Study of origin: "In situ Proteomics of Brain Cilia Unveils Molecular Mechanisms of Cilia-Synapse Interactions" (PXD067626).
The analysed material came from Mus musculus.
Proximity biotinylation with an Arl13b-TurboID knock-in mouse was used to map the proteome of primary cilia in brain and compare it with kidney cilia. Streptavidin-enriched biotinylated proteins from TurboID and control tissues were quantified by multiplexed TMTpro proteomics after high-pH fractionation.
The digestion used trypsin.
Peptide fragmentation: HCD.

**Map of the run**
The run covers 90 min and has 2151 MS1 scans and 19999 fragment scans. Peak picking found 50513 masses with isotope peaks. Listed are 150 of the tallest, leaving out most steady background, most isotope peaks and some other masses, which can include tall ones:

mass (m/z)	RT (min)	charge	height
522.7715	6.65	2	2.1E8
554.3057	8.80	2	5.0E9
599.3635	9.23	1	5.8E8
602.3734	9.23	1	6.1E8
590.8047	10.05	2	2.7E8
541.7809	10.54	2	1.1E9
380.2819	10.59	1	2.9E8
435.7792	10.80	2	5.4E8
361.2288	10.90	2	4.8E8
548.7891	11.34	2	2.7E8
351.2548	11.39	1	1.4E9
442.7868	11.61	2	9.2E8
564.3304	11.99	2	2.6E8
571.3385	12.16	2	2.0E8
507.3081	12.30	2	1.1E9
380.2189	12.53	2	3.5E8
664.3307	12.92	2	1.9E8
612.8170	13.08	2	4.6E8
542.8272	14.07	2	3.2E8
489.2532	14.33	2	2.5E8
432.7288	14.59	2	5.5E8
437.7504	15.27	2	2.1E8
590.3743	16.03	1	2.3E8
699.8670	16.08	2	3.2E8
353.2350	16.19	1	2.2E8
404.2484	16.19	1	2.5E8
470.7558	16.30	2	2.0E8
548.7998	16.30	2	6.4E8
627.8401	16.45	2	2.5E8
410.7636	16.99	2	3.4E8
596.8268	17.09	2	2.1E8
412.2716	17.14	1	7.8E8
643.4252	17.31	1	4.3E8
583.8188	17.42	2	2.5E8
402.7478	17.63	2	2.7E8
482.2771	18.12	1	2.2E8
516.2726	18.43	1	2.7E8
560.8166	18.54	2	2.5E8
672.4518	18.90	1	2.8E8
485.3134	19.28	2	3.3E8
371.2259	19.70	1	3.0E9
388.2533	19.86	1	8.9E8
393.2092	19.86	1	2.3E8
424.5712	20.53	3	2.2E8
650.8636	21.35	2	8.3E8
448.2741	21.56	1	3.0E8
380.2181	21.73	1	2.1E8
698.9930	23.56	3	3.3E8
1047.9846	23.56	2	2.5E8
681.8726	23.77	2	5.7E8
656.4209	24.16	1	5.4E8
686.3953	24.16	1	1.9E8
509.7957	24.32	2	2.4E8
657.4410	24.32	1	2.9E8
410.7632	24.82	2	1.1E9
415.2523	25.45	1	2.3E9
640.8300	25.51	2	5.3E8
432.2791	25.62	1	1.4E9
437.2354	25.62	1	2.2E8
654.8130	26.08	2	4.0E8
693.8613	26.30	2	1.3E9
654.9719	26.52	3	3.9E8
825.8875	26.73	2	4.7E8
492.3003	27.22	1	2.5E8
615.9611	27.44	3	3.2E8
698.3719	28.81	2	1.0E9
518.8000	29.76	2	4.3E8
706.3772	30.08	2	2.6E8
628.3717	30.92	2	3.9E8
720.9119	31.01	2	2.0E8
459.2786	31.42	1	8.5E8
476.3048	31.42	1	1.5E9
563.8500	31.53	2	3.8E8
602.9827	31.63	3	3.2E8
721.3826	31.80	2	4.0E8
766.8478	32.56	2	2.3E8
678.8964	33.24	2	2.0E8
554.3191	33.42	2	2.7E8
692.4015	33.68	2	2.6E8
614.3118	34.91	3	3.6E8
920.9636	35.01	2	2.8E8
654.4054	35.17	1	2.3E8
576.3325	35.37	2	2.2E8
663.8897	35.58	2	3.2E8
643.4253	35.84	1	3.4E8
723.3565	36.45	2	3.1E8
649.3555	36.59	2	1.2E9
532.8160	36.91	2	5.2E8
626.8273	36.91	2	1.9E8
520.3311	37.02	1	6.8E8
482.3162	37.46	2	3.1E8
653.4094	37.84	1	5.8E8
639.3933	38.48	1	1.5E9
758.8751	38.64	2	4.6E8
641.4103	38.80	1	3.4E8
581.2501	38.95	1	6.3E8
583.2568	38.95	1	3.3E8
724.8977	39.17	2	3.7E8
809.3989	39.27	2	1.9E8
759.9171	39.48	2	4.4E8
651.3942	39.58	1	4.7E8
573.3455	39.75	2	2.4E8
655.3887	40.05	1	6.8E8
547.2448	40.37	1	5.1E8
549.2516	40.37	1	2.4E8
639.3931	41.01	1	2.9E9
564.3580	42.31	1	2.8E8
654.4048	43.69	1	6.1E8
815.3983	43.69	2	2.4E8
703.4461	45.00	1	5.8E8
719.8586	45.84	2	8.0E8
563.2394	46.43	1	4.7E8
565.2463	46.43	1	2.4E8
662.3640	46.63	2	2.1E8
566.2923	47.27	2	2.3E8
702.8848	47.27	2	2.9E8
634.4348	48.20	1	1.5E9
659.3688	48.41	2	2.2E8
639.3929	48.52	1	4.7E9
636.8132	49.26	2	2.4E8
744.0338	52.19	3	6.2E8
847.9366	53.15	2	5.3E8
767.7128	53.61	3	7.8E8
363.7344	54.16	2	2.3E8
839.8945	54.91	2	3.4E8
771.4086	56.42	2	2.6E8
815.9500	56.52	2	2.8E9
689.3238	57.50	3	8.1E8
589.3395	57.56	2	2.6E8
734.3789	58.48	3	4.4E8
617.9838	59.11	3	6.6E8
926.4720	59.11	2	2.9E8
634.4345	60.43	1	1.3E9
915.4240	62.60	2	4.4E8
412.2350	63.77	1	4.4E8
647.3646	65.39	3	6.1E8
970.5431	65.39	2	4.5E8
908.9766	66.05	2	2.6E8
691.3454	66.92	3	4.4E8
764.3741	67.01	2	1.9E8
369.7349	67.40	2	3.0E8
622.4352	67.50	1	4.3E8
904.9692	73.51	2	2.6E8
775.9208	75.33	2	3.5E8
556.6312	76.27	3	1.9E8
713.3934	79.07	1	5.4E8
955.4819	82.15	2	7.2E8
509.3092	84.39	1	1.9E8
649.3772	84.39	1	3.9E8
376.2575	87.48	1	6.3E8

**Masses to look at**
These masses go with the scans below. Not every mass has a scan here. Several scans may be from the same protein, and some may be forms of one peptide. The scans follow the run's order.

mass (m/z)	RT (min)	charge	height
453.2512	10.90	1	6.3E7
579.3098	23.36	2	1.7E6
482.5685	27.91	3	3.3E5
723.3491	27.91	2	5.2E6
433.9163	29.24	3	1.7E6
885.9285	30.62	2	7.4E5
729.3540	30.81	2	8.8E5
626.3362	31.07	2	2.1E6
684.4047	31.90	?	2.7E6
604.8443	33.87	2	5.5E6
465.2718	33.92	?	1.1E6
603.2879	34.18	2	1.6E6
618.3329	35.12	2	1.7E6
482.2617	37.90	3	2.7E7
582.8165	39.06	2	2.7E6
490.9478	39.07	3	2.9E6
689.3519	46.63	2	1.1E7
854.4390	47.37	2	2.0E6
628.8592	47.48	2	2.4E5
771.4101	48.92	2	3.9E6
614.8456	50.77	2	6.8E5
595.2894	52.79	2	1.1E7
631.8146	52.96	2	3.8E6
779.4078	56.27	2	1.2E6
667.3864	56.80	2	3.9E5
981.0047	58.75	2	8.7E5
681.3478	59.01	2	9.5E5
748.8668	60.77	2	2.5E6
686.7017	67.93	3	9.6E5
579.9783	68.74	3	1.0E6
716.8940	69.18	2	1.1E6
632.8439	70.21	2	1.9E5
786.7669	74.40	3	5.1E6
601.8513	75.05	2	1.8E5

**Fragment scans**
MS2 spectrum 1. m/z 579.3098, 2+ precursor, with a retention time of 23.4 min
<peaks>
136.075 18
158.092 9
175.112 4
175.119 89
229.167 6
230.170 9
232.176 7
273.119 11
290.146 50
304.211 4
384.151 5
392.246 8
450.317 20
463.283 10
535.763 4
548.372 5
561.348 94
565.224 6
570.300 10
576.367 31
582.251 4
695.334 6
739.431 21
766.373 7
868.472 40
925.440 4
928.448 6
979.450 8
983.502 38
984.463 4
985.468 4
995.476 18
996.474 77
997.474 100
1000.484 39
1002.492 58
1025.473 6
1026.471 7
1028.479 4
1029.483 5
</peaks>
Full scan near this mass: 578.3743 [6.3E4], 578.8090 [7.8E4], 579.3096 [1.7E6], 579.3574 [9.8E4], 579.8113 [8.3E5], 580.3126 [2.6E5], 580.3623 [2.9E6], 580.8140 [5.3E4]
Suggested sequence: [TMTpro]-SALYEDR (confidence 99%)
Protein: Argininosuccinate synthase (Ass1, P16460)
Assignments: 136.08 is immonium Y, 158.09 is y1-NH3, 175.12 is y1, 273.12 is y2-NH3, 290.15 is y2, 392.25 is b1, 463.28 is b2, 548.37 is a3, 565.22 is y4-NH3, 570.30 is parent-H2O^2, 576.37 is b3, 582.25 is y4, 695.33 is y5, 739.43 is b4, 766.37 is y6, 868.47 is b5, 983.50 is b6

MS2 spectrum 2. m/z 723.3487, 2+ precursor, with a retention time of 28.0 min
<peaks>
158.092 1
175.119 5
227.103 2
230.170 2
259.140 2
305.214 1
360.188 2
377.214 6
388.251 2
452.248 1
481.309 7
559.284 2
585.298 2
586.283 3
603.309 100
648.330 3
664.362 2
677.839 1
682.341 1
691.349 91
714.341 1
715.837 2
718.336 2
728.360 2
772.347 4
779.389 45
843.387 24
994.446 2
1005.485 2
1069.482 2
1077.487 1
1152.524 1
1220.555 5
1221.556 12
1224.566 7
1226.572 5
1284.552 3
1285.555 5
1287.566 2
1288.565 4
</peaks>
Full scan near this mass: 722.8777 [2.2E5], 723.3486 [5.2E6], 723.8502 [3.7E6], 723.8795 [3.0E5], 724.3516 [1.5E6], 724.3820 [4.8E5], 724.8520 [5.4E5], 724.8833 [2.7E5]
Suggested sequence: [TMTpro]-M[Oxidation]FEDPETTR (confidence 99%)
Protein: Eukaryotic translation initiation factor 3 subunit E (Eif3e, P60229)
Assignments: 158.09 is y1-NH3, 175.12 is y1, 227.10 is int. PE, 259.14 is y2-NH3, 305.21 is tag ion, 360.19 is y3-NH3, 377.21 is y3, 452.25 is b1, 585.30 is y5-H2O, 586.28 is y5-NH3, 603.31 is y5, 664.36 is b3-CH4SO, 691.35 is parent-CH4SO^2, 714.34 is parent-H2O^2, 718.34 is y6, 728.36 is b3, 779.39 is b4-CH4SO, 843.39 is b4, 994.45 is y8, 1005.49 is b6-CH4SO, 1069.48 is b6, 1152.52 is b7-H2O

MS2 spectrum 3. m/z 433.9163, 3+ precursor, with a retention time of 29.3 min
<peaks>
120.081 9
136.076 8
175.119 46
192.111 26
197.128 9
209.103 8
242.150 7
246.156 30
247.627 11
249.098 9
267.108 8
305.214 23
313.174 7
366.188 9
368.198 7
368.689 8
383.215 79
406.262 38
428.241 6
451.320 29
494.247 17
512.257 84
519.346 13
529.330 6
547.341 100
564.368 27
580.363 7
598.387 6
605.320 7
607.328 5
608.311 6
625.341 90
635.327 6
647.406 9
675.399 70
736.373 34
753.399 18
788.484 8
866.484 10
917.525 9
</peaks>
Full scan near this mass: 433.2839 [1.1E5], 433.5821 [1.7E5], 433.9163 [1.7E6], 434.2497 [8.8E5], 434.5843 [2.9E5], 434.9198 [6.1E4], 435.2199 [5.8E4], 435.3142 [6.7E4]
Suggested sequence: [TMTpro]-ELQLEHAR (confidence 99%)
Protein: Electrogenic aspartate/glutamate antiporter SLC25A12, mitochondrial (Slc25a12, Q8BH59)
Assignments: 175.12 is y1, 192.11 is y3^2, 209.10 is int. HA, 242.15 is int. LQ, 246.16 is y2, 247.63 is y4-H2O^2, 249.10 is int. EH-H2O, 267.11 is int. EH, 305.21 is tag ion, 313.17 is y5^2, 366.19 is y3-NH3, 368.20 is y6-H2O^2, 368.69 is y6-NH3^2, 383.22 is y3, 406.26 is a1, 428.24 is parent-NH3^3, 494.25 is y4-H2O, 512.26 is y4, 519.35 is a2, 529.33 is b2-H2O, 547.34 is b2, 607.33 is y5-H2O, 608.31 is y5-NH3, 625.34 is y5, 647.41 is a3, 675.40 is b3, 736.37 is y6-NH3, 753.40 is y6, 788.48 is b4, 866.48 is y7, 917.53 is b5

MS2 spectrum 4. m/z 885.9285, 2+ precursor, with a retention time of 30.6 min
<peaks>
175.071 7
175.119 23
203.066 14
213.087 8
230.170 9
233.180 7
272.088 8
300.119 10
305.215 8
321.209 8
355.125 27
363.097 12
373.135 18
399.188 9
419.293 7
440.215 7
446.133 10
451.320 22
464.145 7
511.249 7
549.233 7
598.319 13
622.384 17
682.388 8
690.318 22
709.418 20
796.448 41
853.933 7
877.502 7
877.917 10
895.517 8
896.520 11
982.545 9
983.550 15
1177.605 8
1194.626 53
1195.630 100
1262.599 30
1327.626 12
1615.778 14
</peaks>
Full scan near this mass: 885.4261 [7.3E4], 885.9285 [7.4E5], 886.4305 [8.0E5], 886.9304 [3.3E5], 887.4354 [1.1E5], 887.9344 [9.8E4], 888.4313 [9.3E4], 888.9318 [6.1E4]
Suggested sequence: SDC[Carbamidomethyl]TLPDSVSSGNK[TMTpro] (confidence 99%)
Protein: Ribosome quality control complex subunit TCF25 (Tcf25, Q8R3L2)
Assignments: 175.07 is a2, 203.07 is b2, 300.12 is int. PDS, 305.22 is tag ion, 363.10 is b3, 399.19 is int. PDSV, 446.13 is b4-H2O, 451.32 is y1, 464.15 is b4, 622.38 is y3, 709.42 is y4, 796.45 is y5, 877.50 is y6-H2O, 895.52 is y6, 982.55 is y7, 1177.61 is y9-NH3, 1194.63 is y9

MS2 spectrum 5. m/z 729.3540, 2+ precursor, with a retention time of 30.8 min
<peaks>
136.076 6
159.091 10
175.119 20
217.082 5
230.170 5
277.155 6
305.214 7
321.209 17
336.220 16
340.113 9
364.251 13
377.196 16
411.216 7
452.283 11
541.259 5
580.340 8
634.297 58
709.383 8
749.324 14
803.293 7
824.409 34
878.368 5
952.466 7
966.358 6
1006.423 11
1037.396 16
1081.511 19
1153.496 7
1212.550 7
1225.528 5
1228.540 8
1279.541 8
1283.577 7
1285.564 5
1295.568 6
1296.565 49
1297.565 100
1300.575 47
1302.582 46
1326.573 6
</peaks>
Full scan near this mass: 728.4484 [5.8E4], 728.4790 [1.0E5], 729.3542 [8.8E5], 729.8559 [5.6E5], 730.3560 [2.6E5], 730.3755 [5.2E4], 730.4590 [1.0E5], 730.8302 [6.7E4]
Suggested sequence: [TMTpro]-FQEDQEMAR (confidence 99%)
Protein: Ribosome quality control complex subunit TCF25 (Tcf25, Q8R3L2)
Assignments: 175.12 is y1, 305.21 is tag ion, 377.20 is y3, 452.28 is b1, 580.34 is b2, 634.30 is y5, 709.38 is b3, 749.32 is y6, 824.41 is b4, 878.37 is y7, 952.47 is b5, 1006.42 is y8, 1081.51 is b6, 1212.55 is b7, 1283.58 is b8

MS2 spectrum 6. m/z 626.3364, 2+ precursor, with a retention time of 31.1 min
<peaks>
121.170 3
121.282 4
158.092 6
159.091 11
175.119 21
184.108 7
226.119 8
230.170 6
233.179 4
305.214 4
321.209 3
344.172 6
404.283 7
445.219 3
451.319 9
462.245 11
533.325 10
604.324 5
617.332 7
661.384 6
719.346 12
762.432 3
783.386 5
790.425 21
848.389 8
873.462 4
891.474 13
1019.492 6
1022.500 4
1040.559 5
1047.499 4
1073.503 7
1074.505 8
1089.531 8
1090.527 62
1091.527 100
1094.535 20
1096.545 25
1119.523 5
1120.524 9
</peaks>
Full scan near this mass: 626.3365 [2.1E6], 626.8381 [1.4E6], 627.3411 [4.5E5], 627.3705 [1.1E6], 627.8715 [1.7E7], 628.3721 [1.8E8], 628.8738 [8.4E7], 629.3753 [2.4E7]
Suggested sequence: [TMTpro]-VEQETWR (confidence 99%)
Protein: Dedicator of cytokinesis protein 3 (Dock3, Q8CIQ7)
Assignments: 158.09 is y1-NH3, 159.09 is immonium W, 175.12 is y1, 305.21 is tag ion, 344.17 is y2-NH3, 404.28 is b1, 445.22 is y3-NH3, 462.25 is y3, 533.33 is b2, 617.33 is parent-H2O^2, 661.38 is b3, 719.35 is y5, 762.43 is a4, 790.43 is b4, 848.39 is y6, 873.46 is b5-H2O, 891.47 is b5

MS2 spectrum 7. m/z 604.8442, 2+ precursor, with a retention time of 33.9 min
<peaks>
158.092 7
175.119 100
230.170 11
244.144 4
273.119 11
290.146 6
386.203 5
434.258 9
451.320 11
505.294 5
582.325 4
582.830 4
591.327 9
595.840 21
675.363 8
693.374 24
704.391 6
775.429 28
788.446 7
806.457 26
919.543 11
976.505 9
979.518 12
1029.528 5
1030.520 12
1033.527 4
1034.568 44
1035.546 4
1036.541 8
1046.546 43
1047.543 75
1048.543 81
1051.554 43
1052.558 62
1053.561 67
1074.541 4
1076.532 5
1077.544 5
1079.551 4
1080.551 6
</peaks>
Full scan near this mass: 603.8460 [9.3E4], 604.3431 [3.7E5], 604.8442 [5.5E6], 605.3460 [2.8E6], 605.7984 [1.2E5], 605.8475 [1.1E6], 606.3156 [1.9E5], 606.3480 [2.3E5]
Suggested sequence: [TMTpro]-EASTLIDR (confidence 99%)
Protein: Band 4.1-like protein 2 (Epb41l2, O70318)
Assignments: 158.09 is y1-NH3, 175.12 is y1, 273.12 is y2-NH3, 290.15 is y2, 386.20 is y3-NH3, 434.26 is b1, 505.29 is b2, 595.84 is parent-H2O^2, 675.36 is b4-H2O, 693.37 is b4, 704.39 is y6, 775.43 is y7, 788.45 is b5-H2O, 806.46 is b5, 919.54 is b6, 1034.57 is b7

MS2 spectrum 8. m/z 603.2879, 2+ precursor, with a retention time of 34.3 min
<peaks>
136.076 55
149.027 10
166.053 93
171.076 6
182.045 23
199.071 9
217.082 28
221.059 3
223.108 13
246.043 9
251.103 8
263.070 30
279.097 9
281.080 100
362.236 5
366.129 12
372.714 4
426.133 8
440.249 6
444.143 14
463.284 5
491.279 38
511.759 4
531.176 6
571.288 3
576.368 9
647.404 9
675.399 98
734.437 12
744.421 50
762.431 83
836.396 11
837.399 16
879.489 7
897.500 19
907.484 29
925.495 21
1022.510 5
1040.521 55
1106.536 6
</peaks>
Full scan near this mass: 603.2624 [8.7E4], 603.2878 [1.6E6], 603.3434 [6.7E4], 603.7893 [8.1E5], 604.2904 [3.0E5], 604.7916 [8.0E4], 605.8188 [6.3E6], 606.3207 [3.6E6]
Suggested sequence: [TMTpro]-GELASYDM[Oxidation] (confidence 99%)
Protein: Isocitrate dehydrogenase [NAD] subunit, mitochondrial (Idh3b, Q91VA7)
Assignments: 136.08 is immonium Y, 166.05 is y1, 217.08 is y2-CH4SO, 223.11 is int. SY-CO, 251.10 is int. SY, 263.07 is y2-H2O, 279.10 is int. YD, 281.08 is y2, 362.24 is b1, 366.13 is int. SYD, 426.13 is y3-H2O, 444.14 is y3, 463.28 is a2, 491.28 is b2, 531.18 is y4, 571.29 is parent-CH4SO^2, 576.37 is a3, 647.40 is a4, 675.40 is b4, 734.44 is a5, 744.42 is b5-H2O, 762.43 is b5, 897.50 is a6, 907.48 is b6-H2O, 925.50 is b6, 1022.51 is b7-H2O, 1040.52 is b7

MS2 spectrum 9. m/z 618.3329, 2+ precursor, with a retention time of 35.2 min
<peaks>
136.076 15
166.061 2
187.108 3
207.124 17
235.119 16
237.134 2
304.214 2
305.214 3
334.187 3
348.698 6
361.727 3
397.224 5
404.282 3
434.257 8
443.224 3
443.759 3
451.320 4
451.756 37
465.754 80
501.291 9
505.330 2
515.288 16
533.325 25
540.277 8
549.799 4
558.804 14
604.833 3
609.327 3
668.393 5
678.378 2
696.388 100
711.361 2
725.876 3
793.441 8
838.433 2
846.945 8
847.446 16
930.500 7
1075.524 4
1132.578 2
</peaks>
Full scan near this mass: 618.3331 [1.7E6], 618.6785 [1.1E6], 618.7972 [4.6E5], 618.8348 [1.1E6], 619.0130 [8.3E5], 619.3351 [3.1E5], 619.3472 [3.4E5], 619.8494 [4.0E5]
Suggested sequence: [TMTpro]-EVYPHVST (confidence 99%)
Protein: Cullin-associated NEDD8-dissociated protein 1 (Cand1, Q6ZQ38)
Assignments: 136.08 is immonium Y, 187.11 is int. VS, 207.12 is int. PH-CO, 235.12 is int. PH, 237.13 is int. HV, 305.21 is tag ion, 334.19 is int. PHV, 434.26 is b1, 443.22 is y4, 465.75 is b5^2, 505.33 is a2, 515.29 is b6^2, 533.33 is b2, 540.28 is y5, 549.80 is b7-H2O^2, 558.80 is b7^2, 609.33 is parent-H2O^2, 668.39 is a3, 678.38 is b3-H2O, 696.39 is b3, 793.44 is b4, 930.50 is b5

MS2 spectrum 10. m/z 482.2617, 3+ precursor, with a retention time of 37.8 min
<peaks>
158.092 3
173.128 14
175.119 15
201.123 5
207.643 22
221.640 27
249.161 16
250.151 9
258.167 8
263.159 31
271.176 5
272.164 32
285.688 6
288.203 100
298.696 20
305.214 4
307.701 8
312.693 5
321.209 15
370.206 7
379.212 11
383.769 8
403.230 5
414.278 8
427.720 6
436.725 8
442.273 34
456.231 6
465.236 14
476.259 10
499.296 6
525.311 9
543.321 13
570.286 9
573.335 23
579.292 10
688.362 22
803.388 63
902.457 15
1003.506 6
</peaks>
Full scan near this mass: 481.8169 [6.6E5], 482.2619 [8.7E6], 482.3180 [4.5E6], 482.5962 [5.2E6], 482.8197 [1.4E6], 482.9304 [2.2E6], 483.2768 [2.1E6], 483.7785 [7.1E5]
Suggested sequence: [TMTpro]-HTVDDGLDIR (confidence 99%)
Protein: Cullin-associated NEDD8-dissociated protein 1 (Cand1, Q6ZQ38)
Assignments: 158.09 is y1-NH3, 173.13 is int. TV-CO, 175.12 is y1, 201.12 is int. TV, 221.64 is b1^2, 263.16 is b2-H2O^2, 271.18 is y2-NH3, 272.16 is b2^2, 288.20 is y2, 305.21 is tag ion, 312.69 is b3-H2O^2, 370.21 is b4-H2O^2, 379.21 is b4^2, 403.23 is y3, 414.28 is a1, 427.72 is b5-H2O^2, 436.73 is b5^2, 442.27 is b1, 456.23 is b6-H2O^2, 465.24 is b6^2, 476.26 is parent-H2O^3, 525.31 is b2-H2O, 543.32 is b2, 570.29 is b8-H2O^2, 573.34 is y5, 579.29 is b8^2, 688.36 is y6, 803.39 is y7, 902.46 is y8, 1003.51 is y9

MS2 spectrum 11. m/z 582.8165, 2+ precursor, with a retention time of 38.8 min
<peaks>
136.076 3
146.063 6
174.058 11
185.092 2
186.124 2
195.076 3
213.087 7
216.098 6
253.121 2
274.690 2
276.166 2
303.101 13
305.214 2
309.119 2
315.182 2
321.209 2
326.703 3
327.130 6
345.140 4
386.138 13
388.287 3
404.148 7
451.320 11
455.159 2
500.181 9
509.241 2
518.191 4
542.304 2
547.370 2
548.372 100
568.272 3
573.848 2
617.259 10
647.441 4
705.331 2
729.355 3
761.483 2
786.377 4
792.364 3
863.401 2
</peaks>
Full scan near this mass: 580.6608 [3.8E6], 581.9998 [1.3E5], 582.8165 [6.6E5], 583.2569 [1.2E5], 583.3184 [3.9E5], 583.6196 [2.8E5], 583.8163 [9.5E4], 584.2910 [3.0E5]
Suggested sequence: [Acetyl]-METNVPK[TMTpro] (confidence 99%)
Protein: DnaJ homolog subfamily C member 27 (Dnajc27, Q8CFP6)
Assignments: 146.06 is a1, 174.06 is b1, 216.10 is int. TN, 303.10 is b2, 305.21 is tag ion, 327.13 is int. ETN-H2O, 345.14 is int. ETN, 386.14 is b3-H2O, 404.15 is b3, 451.32 is y1, 500.18 is b4-H2O, 518.19 is b4, 548.37 is y2, 617.26 is b5, 647.44 is y3, 761.48 is y4

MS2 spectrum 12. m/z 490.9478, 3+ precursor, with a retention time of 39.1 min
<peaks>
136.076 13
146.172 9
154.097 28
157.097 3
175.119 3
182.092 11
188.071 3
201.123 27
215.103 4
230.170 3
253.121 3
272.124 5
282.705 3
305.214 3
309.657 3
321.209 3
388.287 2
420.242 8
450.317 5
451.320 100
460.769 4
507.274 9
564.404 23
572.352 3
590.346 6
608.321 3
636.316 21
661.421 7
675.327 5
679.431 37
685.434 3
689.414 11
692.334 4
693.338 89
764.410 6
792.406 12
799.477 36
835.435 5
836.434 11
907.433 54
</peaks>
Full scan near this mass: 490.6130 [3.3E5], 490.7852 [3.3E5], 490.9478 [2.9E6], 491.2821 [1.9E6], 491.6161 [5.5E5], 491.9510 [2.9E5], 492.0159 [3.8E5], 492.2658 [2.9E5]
Suggested sequence: [TMTpro]-DSEGVDIK[TMTpro] (confidence 99%)
Protein: Band 4.1-like protein 2 (Epb41l2, O70318)
Assignments: 157.10 is int. GV, 215.10 is int. VD, 272.12 is int. GVD, 282.71 is y2^2, 305.21 is tag ion, 420.24 is b1, 451.32 is y1, 507.27 is b2, 564.40 is y2, 608.32 is a3, 636.32 is b3, 661.42 is y3-H2O, 675.33 is b4-H2O, 679.43 is y3, 693.34 is b4, 764.41 is a5, 792.41 is b5, 907.43 is b6

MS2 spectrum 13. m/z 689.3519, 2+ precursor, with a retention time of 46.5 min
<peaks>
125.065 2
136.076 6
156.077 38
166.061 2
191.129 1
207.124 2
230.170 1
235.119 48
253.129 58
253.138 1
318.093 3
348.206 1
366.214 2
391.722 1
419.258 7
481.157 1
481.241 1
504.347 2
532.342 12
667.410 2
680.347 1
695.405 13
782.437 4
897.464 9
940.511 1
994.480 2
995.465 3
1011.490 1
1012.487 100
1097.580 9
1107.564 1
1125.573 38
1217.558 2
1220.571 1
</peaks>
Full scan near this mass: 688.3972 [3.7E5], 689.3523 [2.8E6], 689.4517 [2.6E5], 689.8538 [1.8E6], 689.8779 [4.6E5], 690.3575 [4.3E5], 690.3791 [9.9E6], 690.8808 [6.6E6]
Suggested sequence: [TMTpro]-NLYSDDIPH (confidence 99%)
Protein: Eukaryotic translation initiation factor 3 subunit E (Eif3e, P60229)
Assignments: 136.08 is immonium Y, 156.08 is y1, 235.12 is y2-H2O, 253.13 is y2, 318.09 is int. SDD, 348.21 is y3-H2O, 366.21 is y3, 419.26 is b1, 481.16 is int. YSDD, 481.24 is y4, 504.35 is a2, 532.34 is b2, 667.41 is a3, 680.35 is parent-H2O^2, 695.41 is b3, 782.44 is b4, 897.46 is b5, 994.48 is b6-H2O, 995.47 is b6-NH3, 1012.49 is b6, 1097.58 is a7, 1107.56 is b7-H2O, 1125.57 is b7

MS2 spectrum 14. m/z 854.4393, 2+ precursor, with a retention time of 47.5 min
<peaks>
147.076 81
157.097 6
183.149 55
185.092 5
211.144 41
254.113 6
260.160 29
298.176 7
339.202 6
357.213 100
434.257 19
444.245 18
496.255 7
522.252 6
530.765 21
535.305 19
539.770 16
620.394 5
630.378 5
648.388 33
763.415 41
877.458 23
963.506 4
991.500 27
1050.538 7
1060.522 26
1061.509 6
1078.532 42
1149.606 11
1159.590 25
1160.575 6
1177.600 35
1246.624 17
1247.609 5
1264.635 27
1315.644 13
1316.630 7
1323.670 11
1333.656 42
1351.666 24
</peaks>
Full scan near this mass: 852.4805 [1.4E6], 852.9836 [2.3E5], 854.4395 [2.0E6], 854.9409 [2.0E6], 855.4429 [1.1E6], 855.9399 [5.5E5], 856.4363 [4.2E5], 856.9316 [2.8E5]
Suggested sequence: [TMTpro]-ETIDNNSVSSPLQ (confidence 99%)
Protein: Eukaryotic translation initiation factor 3 subunit E (Eif3e, P60229)
Assignments: 147.08 is y1, 157.10 is int. SP-CO, 183.15 is int. PL-CO, 185.09 is int. SP, 211.14 is int. PL, 260.16 is y2, 298.18 is int. SPL, 339.20 is y3-H2O, 357.21 is y3, 434.26 is b1, 444.25 is y4, 535.31 is b2, 620.39 is a3, 630.38 is b3-H2O, 648.39 is b3, 763.42 is b4, 877.46 is b5, 963.51 is a6, 991.50 is b6, 1050.54 is a7, 1060.52 is b7-H2O, 1061.51 is b7-NH3, 1078.53 is b7, 1149.61 is a8, 1159.59 is b8-H2O, 1160.58 is b8-NH3, 1177.60 is b8, 1246.62 is b9-H2O, 1247.61 is b9-NH3, 1264.64 is b9, 1323.67 is a10, 1333.66 is b10-H2O, 1351.67 is b10

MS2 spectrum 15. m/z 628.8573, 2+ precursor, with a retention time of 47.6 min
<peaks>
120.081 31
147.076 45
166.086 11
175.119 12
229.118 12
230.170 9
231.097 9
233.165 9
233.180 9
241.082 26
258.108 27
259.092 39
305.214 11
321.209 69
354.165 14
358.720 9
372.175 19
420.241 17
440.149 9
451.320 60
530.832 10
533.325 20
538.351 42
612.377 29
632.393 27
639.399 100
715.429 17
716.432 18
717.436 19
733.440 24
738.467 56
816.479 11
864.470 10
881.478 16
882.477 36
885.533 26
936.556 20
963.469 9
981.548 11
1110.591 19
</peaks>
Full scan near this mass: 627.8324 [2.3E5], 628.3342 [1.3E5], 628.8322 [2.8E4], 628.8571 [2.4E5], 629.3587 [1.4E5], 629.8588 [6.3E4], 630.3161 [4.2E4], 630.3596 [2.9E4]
Suggested sequence: EELFVTSK[TMTpro] (confidence 99%)
Protein: Aldo-keto reductase family 1 member A1 (Akr1a1, Q9JII6)
Assignments: 120.08 is immonium F, 231.10 is a2, 241.08 is b2-H2O, 259.09 is b2, 305.21 is tag ion, 354.17 is b3-H2O, 372.18 is b3, 451.32 is y1, 538.35 is y2, 639.40 is y3, 738.47 is y4, 885.53 is y5

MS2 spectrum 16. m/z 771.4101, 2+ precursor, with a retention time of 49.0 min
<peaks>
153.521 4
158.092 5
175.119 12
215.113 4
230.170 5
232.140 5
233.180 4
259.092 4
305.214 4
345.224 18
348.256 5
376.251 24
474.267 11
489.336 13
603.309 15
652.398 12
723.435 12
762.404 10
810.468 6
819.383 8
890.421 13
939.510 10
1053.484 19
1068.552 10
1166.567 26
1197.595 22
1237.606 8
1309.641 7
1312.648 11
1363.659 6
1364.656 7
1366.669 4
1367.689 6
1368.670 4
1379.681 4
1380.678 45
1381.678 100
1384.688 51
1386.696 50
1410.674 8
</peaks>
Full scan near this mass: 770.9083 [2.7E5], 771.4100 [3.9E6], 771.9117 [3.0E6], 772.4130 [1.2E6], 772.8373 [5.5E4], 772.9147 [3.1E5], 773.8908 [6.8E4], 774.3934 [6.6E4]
Suggested sequence: no reliable match

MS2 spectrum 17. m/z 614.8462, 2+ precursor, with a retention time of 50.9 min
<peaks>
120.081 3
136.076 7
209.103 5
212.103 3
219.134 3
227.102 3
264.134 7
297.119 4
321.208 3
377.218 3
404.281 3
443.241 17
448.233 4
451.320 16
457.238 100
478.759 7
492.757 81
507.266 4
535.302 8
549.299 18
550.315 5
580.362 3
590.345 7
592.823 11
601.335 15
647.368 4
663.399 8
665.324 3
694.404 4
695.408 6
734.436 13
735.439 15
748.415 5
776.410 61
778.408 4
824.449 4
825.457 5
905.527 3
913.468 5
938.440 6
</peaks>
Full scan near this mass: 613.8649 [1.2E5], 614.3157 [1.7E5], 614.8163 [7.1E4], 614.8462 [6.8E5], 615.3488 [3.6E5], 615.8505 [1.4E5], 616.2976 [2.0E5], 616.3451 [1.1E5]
Suggested sequence: [TMTpro]-VGEGEHAIL (confidence 99%)
Protein: Serine hydrolase BPHL (Bphl, Q8R164)
Assignments: 209.10 is int. HA, 404.28 is b1, 448.23 is b6-H2O^2, 457.24 is b6^2, 492.76 is b7^2, 549.30 is b8^2, 590.35 is b3, 647.37 is b4, 748.42 is a5, 776.41 is b5, 913.47 is b6

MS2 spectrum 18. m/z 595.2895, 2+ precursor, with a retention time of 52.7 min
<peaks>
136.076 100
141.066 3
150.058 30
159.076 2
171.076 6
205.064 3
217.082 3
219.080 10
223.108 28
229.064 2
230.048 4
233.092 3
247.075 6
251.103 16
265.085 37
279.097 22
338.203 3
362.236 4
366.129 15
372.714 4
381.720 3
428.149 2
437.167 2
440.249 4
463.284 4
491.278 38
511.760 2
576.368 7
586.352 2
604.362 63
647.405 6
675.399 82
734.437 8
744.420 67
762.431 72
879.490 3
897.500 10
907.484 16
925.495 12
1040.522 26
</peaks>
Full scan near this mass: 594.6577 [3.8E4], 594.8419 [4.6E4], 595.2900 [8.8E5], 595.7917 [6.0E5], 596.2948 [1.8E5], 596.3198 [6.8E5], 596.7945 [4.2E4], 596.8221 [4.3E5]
Relative to scan 8, the neutral mass is about 16.00 Da lighter. Recurring here: scan 8's b1, b2, b4, b5, b6 and b7. Shifted by that mass: scan 8's y1 to 150.06, y2 to 265.09, y3 to 428.15.
Suggested sequence: [TMTpro]-GELASYDM (confidence 99%)
Protein: Isocitrate dehydrogenase [NAD] subunit, mitochondrial (Idh3b, Q91VA7)
Assignments: 136.08 is immonium Y, 141.07 is int. AS-H2O, 150.06 is y1, 159.08 is int. AS, 223.11 is int. SY-CO, 233.09 is int. SY-H2O, 247.08 is y2-H2O, 251.10 is int. SY, 265.09 is y2, 279.10 is int. YD, 362.24 is b1, 366.13 is int. SYD, 428.15 is y3, 437.17 is int. ASYD, 463.28 is a2, 491.28 is b2, 576.37 is a3, 586.35 is b3-H2O, 604.36 is b3, 647.41 is a4, 675.40 is b4, 734.44 is a5, 744.42 is b5-H2O, 762.43 is b5, 897.50 is a6, 907.48 is b6-H2O, 925.50 is b6, 1040.52 is b7

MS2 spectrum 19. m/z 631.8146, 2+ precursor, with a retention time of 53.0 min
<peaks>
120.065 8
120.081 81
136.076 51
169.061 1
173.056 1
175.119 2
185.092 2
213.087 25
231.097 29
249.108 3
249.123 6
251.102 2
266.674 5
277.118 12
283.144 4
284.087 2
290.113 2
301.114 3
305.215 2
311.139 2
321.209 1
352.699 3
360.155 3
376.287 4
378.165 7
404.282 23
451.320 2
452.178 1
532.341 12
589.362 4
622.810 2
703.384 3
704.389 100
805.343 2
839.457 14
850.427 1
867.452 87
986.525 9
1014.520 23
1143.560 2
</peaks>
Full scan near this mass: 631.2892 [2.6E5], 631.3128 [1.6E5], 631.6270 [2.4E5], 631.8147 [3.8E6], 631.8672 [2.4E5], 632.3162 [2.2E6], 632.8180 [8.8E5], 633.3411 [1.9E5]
Suggested sequence: [TMTpro]-VQGDYFET (confidence 99%)
Protein: Protein FAM91A1 (Fam91a1, Q3UVG3)
Assignments: 120.07 is y1, 120.08 is immonium F, 136.08 is immonium Y, 173.06 is int. GD, 231.10 is y2-H2O, 249.11 is y2, 249.12 is int. FE-CO, 277.12 is int. FE, 283.14 is int. YF-CO, 301.11 is int. QGD, 305.22 is tag ion, 311.14 is int. YF, 376.29 is a1, 378.17 is y3-H2O, 404.28 is b1, 532.34 is b2, 589.36 is b3, 622.81 is parent-H2O^2, 704.39 is b4, 839.46 is a5, 850.43 is b5-NH3, 867.45 is b5, 986.53 is a6, 1014.52 is b6, 1143.56 is b7

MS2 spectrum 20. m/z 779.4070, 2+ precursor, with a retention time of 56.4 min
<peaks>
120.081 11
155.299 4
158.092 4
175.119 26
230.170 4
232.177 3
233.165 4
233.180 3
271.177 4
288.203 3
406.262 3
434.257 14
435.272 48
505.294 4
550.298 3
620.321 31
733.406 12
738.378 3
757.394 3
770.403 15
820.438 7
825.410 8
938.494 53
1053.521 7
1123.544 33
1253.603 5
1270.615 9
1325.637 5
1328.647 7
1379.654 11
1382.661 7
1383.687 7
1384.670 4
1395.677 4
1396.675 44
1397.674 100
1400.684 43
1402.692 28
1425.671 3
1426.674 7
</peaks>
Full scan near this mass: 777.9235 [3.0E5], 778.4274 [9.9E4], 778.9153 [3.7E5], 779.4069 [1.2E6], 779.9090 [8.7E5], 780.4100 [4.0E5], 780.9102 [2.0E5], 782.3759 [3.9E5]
Suggested sequence: [TMTpro]-EADISSTDFIR (confidence 99%)
Protein: Methionine--tRNA ligase, mitochondrial (Mars2, Q499X9)
Assignments: 120.08 is immonium F, 158.09 is y1-NH3, 175.12 is y1, 271.18 is y2-NH3, 288.20 is y2, 406.26 is a1, 434.26 is b1, 435.27 is y3, 505.29 is b2, 550.30 is y4, 620.32 is b3, 733.41 is b4, 738.38 is y6, 770.40 is parent-H2O^2, 820.44 is b5, 825.41 is y7, 938.49 is y8, 1053.52 is y9, 1123.54 is b8, 1270.62 is b9, 1383.69 is b10

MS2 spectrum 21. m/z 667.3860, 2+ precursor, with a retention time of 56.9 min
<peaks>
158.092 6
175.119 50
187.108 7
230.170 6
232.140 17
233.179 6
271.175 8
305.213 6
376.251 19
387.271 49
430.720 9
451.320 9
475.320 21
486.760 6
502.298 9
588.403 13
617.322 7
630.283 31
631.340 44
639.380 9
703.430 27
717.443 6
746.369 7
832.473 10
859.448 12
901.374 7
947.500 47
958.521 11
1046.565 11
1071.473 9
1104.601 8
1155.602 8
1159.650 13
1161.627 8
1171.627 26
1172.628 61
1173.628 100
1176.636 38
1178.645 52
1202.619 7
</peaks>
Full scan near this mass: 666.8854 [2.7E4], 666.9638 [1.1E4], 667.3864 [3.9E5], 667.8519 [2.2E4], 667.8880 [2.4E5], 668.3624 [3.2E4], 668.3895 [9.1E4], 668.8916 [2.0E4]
Suggested sequence: [TMTpro]-AVLELEAER (confidence 99%)
Protein: Helicase-like transcription factor (Hltf, Q6PCN7)
Assignments: 158.09 is y1-NH3, 175.12 is y1, 305.21 is tag ion, 376.25 is b1, 475.32 is b2, 588.40 is b3, 617.32 is y5, 717.44 is b4, 746.37 is y6, 859.45 is y7, 958.52 is y8, 1159.65 is b8

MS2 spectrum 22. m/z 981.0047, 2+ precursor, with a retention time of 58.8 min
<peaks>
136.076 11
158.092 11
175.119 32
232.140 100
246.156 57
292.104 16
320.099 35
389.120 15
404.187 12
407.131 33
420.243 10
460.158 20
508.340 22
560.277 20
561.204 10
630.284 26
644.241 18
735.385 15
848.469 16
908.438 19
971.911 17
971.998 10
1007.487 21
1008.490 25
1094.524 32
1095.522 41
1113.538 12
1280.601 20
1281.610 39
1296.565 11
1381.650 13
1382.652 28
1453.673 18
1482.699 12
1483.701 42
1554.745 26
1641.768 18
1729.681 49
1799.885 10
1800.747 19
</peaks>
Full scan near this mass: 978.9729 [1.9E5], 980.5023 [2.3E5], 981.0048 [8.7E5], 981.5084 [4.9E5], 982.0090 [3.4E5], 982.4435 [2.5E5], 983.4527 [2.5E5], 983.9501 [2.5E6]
Suggested sequence: [TMTpro]-DESVITEEMN[Deamidated]GK[TMTpro] (confidence 45%)
Protein: Band 4.1-like protein 2 (Epb41l2, O70318), if the peptide is right
Assignments: 420.24 is b1, 508.34 is y2, 735.39 is b4, 848.47 is b5, 972.00 is parent-H2O^2, 1095.52 is y7-H2O, 1113.54 is y7, 1453.67 is b10

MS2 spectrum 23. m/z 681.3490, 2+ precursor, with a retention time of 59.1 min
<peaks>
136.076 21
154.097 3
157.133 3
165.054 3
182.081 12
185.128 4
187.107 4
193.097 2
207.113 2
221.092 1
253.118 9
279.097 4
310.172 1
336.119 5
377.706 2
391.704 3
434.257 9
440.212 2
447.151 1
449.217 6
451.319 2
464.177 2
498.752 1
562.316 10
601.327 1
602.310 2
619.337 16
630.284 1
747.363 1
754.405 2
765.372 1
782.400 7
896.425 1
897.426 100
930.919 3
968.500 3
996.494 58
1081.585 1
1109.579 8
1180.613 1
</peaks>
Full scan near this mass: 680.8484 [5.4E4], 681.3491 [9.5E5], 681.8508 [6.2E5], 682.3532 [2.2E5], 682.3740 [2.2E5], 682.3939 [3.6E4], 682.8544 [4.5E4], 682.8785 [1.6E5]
Suggested sequence: [TMTpro]-EQGYDVIAY (confidence 99%)
Protein: Argininosuccinate synthase (Ass1, P16460)
Assignments: 136.08 is immonium Y, 157.13 is int. IA-CO, 182.08 is y1, 185.13 is int. IA, 193.10 is int. GY-CO, 221.09 is int. GY, 253.12 is y2, 279.10 is int. YD, 336.12 is int. GYD, 434.26 is b1, 464.18 is int. QGYD, 562.32 is b2, 601.33 is b3-H2O, 602.31 is b3-NH3, 619.34 is b3, 754.41 is a4, 765.37 is b4-NH3, 782.40 is b4, 897.43 is b5, 968.50 is a6, 996.49 is b6, 1081.59 is a7, 1109.58 is b7, 1180.61 is b8

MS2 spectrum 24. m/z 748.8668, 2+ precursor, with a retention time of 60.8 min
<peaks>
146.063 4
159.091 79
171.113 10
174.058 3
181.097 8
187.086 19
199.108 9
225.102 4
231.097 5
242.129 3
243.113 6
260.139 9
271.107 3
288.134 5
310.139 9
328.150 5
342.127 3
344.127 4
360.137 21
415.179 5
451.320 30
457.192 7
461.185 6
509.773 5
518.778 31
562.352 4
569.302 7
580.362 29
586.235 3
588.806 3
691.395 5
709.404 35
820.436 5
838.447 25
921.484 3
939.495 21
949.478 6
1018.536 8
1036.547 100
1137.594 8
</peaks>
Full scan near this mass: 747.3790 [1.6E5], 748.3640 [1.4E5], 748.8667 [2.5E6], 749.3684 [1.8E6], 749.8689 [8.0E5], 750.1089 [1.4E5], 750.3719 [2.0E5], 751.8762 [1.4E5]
Suggested sequence: [Acetyl]-MWTPTEEEK[TMTpro] (confidence 99%)
Protein: Dedicator of cytokinesis protein 3 (Dock3, Q8CIQ7)
Assignments: 146.06 is a1, 159.09 is immonium W, 171.11 is int. TP-CO, 174.06 is b1, 181.10 is int. TP-H2O, 199.11 is int. TP, 231.10 is int. TE, 260.14 is int. WT-CO, 288.13 is int. WT, 310.14 is int. PTE-H2O, 328.15 is int. PTE, 342.13 is b2-H2O, 360.14 is b2, 451.32 is y1, 457.19 is int. PTEE, 461.19 is b3, 509.77 is y6-H2O^2, 518.78 is y6^2, 562.35 is y2-H2O, 569.30 is y7^2, 580.36 is y2, 586.24 is int. PTEEE, 691.40 is y3-H2O, 709.40 is y3, 820.44 is y4-H2O, 838.45 is y4, 921.48 is y5-H2O, 939.50 is y5, 1018.54 is y6-H2O, 1036.55 is y6, 1137.59 is y7

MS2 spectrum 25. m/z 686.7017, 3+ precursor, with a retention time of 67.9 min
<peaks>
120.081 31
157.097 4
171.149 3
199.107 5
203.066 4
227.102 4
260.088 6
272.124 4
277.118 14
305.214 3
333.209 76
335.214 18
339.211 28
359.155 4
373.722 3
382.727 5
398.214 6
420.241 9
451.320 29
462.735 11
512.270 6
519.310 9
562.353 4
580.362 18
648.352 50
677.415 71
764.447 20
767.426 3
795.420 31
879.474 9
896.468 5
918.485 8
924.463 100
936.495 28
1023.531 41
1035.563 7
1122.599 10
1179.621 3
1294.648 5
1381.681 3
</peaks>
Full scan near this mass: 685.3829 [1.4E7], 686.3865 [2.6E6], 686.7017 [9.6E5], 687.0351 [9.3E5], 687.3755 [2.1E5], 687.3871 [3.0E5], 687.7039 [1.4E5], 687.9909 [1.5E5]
Suggested sequence: [TMTpro]-DVEFEVVGDSPEK[TMTpro] (confidence 99%)
Protein: SUMO-activating enzyme subunit 2 (Uba2, Q9Z1F9)
Assignments: 120.08 is immonium F, 157.10 is int. VG, 199.11 is int. PE-CO, 203.07 is int. DS, 227.10 is int. PE, 260.09 is int. GDS, 272.12 is int. VGD, 277.12 is int. EF, 305.21 is tag ion, 339.21 is y3^2, 359.16 is int. VGDS, 373.72 is y4-H2O^2, 382.73 is y4^2, 420.24 is b1, 451.32 is y1, 519.31 is b2, 562.35 is y2-H2O, 580.36 is y2, 648.35 is b3, 677.42 is y3, 764.45 is y4, 767.43 is a4, 795.42 is b4, 879.47 is y5, 896.47 is a5, 918.49 is y6-H2O, 924.46 is b5, 936.50 is y6, 1023.53 is b6, 1035.56 is y7, 1122.60 is b7, 1179.62 is b8, 1294.65 is b9, 1381.68 is b10

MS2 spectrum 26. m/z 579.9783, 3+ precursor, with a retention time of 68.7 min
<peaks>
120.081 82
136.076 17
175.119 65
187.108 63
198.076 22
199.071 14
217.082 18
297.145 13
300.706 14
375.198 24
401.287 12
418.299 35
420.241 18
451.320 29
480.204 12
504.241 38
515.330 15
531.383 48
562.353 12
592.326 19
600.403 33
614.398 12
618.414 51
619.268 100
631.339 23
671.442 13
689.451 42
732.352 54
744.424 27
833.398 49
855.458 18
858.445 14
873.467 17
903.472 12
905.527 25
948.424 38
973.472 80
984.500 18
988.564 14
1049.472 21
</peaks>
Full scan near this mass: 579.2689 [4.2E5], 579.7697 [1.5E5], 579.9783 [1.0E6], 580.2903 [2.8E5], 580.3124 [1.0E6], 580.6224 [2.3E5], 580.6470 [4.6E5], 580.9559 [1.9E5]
Suggested sequence: [TMTpro]-LLSATDTLDEAER (confidence 99%)
Protein: Acetylcholinesterase (Ache, P21836)
Assignments: 175.12 is y1, 199.07 is int. TD-H2O, 217.08 is int. TD, 375.20 is y3, 418.30 is b1, 504.24 is y4, 531.38 is b2, 600.40 is b3-H2O, 618.41 is b3, 619.27 is y5, 671.44 is b4-H2O, 689.45 is b4, 732.35 is y6, 833.40 is y7, 905.53 is b6, 948.42 is y8, 988.56 is b7-H2O, 1049.47 is y9

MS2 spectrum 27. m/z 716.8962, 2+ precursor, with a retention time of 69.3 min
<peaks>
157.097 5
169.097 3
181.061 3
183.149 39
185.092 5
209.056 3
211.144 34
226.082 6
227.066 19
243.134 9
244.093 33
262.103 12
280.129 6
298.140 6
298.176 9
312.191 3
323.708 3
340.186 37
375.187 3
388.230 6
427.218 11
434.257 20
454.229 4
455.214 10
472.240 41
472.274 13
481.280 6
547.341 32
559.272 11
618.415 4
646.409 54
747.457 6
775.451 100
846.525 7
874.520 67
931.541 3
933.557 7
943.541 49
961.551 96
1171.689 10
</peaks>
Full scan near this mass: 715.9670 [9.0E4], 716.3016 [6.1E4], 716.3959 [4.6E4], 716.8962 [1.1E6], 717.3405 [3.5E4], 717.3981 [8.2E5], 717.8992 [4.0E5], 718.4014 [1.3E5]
Suggested sequence: [TMTpro]-ELVEVSPLEN (confidence 99%)
Protein: Dedicator of cytokinesis protein 3 (Dock3, Q8CIQ7)
Assignments: 157.10 is int. SP-CO, 183.15 is int. PL-CO, 185.09 is int. SP, 211.14 is int. PL, 243.13 is int. LE, 244.09 is y2-H2O, 262.10 is y2, 298.18 is int. SPL, 340.19 is int. PLE, 375.19 is y3, 427.22 is int. SPLE, 434.26 is b1, 454.23 is y4-H2O, 455.21 is y4-NH3, 472.24 is y4, 547.34 is b2, 559.27 is y5, 618.42 is a3, 646.41 is b3, 747.46 is a4, 775.45 is b4, 846.53 is a5, 874.52 is b5, 933.56 is a6, 943.54 is b6-H2O, 961.55 is b6, 1171.69 is b8

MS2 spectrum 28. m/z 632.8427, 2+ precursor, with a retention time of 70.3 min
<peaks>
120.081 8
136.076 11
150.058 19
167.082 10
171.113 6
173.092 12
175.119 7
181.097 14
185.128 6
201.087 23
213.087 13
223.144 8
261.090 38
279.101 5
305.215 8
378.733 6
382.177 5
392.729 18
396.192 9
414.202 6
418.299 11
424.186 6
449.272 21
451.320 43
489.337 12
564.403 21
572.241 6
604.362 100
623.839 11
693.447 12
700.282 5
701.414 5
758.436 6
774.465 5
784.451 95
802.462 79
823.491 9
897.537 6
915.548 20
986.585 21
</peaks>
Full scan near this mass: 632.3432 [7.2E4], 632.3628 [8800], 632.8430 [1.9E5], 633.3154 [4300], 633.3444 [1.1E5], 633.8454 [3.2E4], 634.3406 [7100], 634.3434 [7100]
Suggested sequence: [TMTpro]-IADPTLAEM (confidence 99%)
Protein: Pyridoxal-dependent decarboxylase domain-containing protein 1 (Pdxdc1, Q99K01)
Assignments: 150.06 is y1, 173.09 is int. AE-CO, 185.13 is int. LA, 201.09 is int. AE, 213.09 is int. DP, 261.09 is y2-H2O, 279.10 is y2, 305.22 is tag ion, 418.30 is b1, 489.34 is b2, 604.36 is b3, 623.84 is parent-H2O^2, 701.41 is b4, 774.47 is a5, 784.45 is b5-H2O, 802.46 is b5, 897.54 is b6-H2O, 915.55 is b6, 986.59 is b7

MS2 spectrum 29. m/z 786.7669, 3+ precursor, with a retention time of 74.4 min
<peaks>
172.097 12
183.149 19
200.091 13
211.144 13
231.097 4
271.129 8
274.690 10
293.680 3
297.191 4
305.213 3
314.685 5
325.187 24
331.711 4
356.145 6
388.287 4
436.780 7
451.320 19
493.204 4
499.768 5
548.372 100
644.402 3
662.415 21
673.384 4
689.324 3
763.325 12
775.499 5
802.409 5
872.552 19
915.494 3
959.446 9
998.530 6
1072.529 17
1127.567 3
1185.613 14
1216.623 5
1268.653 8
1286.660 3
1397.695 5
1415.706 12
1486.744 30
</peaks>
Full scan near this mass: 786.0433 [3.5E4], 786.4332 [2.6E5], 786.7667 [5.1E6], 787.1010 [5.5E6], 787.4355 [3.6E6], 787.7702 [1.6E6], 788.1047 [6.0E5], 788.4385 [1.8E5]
Suggested sequence: [TMTpro]-EGPVGIP[Oxidation]GDSGEAGPIGPK[TMTpro] (confidence 30%)
Protein: Collagen alpha-1(VI) chain (Col6a1, Q04857), if the peptide is right
Assignments: 183.15 is int. PI-CO, 211.14 is int. PI, 274.69 is y2^2, 305.21 is tag ion, 325.19 is int. GPIG, 436.78 is y6^2, 451.32 is y1, 548.37 is y2, 872.55 is y6, 1268.65 is b11-H2O, 1286.66 is b11, 1397.70 is b12-H2O, 1415.71 is b12, 1486.74 is b13

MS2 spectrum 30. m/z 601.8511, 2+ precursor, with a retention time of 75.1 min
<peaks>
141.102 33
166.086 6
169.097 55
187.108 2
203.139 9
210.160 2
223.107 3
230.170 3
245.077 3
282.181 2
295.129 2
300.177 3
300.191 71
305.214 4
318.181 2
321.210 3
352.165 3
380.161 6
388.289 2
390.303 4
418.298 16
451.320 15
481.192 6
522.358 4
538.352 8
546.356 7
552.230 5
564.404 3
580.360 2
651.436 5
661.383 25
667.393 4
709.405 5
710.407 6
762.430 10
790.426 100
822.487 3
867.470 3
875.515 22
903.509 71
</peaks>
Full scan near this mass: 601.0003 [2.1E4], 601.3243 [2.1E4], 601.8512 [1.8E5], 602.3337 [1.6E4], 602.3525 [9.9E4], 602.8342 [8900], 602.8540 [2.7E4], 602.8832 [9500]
Suggested sequence: [TMTpro]-IQDEIPAL (confidence 99%)
Protein: 26S proteasome regulatory subunit 6B (Psmc4, P54775)
Assignments: 141.10 is int. PA-CO, 169.10 is int. PA, 203.14 is y2, 245.08 is int. DE, 282.18 is y3-H2O, 300.19 is y3, 305.21 is tag ion, 390.30 is a1, 418.30 is b1, 546.36 is b2, 661.38 is b3, 762.43 is a4, 790.43 is b4, 875.52 is a5, 903.51 is b5

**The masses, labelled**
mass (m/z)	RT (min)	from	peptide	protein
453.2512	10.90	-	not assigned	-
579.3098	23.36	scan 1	[TMTpro]-SALYEDR	Ass1
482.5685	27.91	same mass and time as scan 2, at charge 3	[TMTpro]-M[Oxidation]FEDPETTR	Eif3e
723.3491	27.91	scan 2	[TMTpro]-M[Oxidation]FEDPETTR	Eif3e
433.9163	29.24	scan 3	[TMTpro]-ELQLEHAR	Slc25a12
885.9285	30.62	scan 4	SDC[Carbamidomethyl]TLPDSVSSGNK[TMTpro]	Tcf25
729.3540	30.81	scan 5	[TMTpro]-FQEDQEMAR	Tcf25
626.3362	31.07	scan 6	[TMTpro]-VEQETWR	Dock3
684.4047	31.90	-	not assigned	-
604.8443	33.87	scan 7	[TMTpro]-EASTLIDR	Epb41l2
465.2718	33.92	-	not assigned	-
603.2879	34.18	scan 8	[TMTpro]-GELASYDM[Oxidation]	Idh3b
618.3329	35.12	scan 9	[TMTpro]-EVYPHVST	Cand1
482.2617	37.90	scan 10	[TMTpro]-HTVDDGLDIR	Cand1
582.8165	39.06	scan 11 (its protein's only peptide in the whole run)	[Acetyl]-METNVPK[TMTpro]	Dnajc27 (rests on one peptide)
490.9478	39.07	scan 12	[TMTpro]-DSEGVDIK[TMTpro]	Epb41l2
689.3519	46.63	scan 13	[TMTpro]-NLYSDDIPH	Eif3e
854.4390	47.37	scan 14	[TMTpro]-ETIDNNSVSSPLQ	Eif3e
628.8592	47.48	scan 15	EELFVTSK[TMTpro]	Akr1a1
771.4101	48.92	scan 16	not assigned	-
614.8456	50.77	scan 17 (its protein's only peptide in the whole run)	[TMTpro]-VGEGEHAIL	Bphl (rests on one peptide)
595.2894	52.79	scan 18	[TMTpro]-GELASYDM	Idh3b
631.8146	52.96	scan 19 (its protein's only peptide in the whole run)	[TMTpro]-VQGDYFET	Fam91a1 (rests on one peptide)
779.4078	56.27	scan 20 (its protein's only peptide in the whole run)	[TMTpro]-EADISSTDFIR	Mars2 (rests on one peptide)
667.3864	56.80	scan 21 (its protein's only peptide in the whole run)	[TMTpro]-AVLELEAER	Hltf (rests on one peptide)
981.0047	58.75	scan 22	[TMTpro]-DESVITEEMN[Deamidated]GK[TMTpro] (only a guess)	Epb41l2, if the peptide is right
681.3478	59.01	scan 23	[TMTpro]-EQGYDVIAY	Ass1
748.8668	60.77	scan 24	[Acetyl]-MWTPTEEEK[TMTpro]	Dock3
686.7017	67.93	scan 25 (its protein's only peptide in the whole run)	[TMTpro]-DVEFEVVGDSPEK[TMTpro]	Uba2 (rests on one peptide)
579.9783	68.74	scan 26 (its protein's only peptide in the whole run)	[TMTpro]-LLSATDTLDEAER	Ache (rests on one peptide)
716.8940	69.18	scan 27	[TMTpro]-ELVEVSPLEN	Dock3
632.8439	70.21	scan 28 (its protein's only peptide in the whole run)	[TMTpro]-IADPTLAEM	Pdxdc1 (rests on one peptide)
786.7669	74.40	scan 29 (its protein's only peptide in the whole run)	[TMTpro]-EGPVGIP[Oxidation]GDSGEAGPIGPK[TMTpro] (only a guess)	Col6a1, if the peptide is right (rests on one peptide)
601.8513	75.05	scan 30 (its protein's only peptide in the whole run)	[TMTpro]-IQDEIPAL	Psmc4 (rests on one peptide)

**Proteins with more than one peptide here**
- Scans 1 and 23: 2 peptides of Argininosuccinate synthase (Ass1, P16460). These scans cover residues 26-34 and 80-86 of its 412 residues.
- Scans 2, 13 and 14: 3 peptides of Eukaryotic translation initiation factor 3 subunit E (Eif3e, P60229). These scans cover residues 60-68, 94-102 and 194-206 of its 445 residues.
- Scans 4 and 5: 2 peptides of Ribosome quality control complex subunit TCF25 (Tcf25, Q8R3L2). These scans cover residues 81-94 and 298-306 of its 676 residues.
- Scans 6, 24 and 27: 3 peptides of Dedicator of cytokinesis protein 3 (Dock3, Q8CIQ7). These scans cover residues 1-9, 1174-1180 and 1497-1506 of its 2027 residues.
- Scans 7 and 12: 2 peptides of Band 4.1-like protein 2 (Epb41l2, O70318). These scans cover residues 406-413 and 520-527 of its 988 residues. Scan 22 may belong here too.
- Scans 9 and 10: 2 peptides of Cullin-associated NEDD8-dissociated protein 1 (Cand1, Q6ZQ38). These scans cover residues 289-296 and 1073-1082 of its 1230 residues.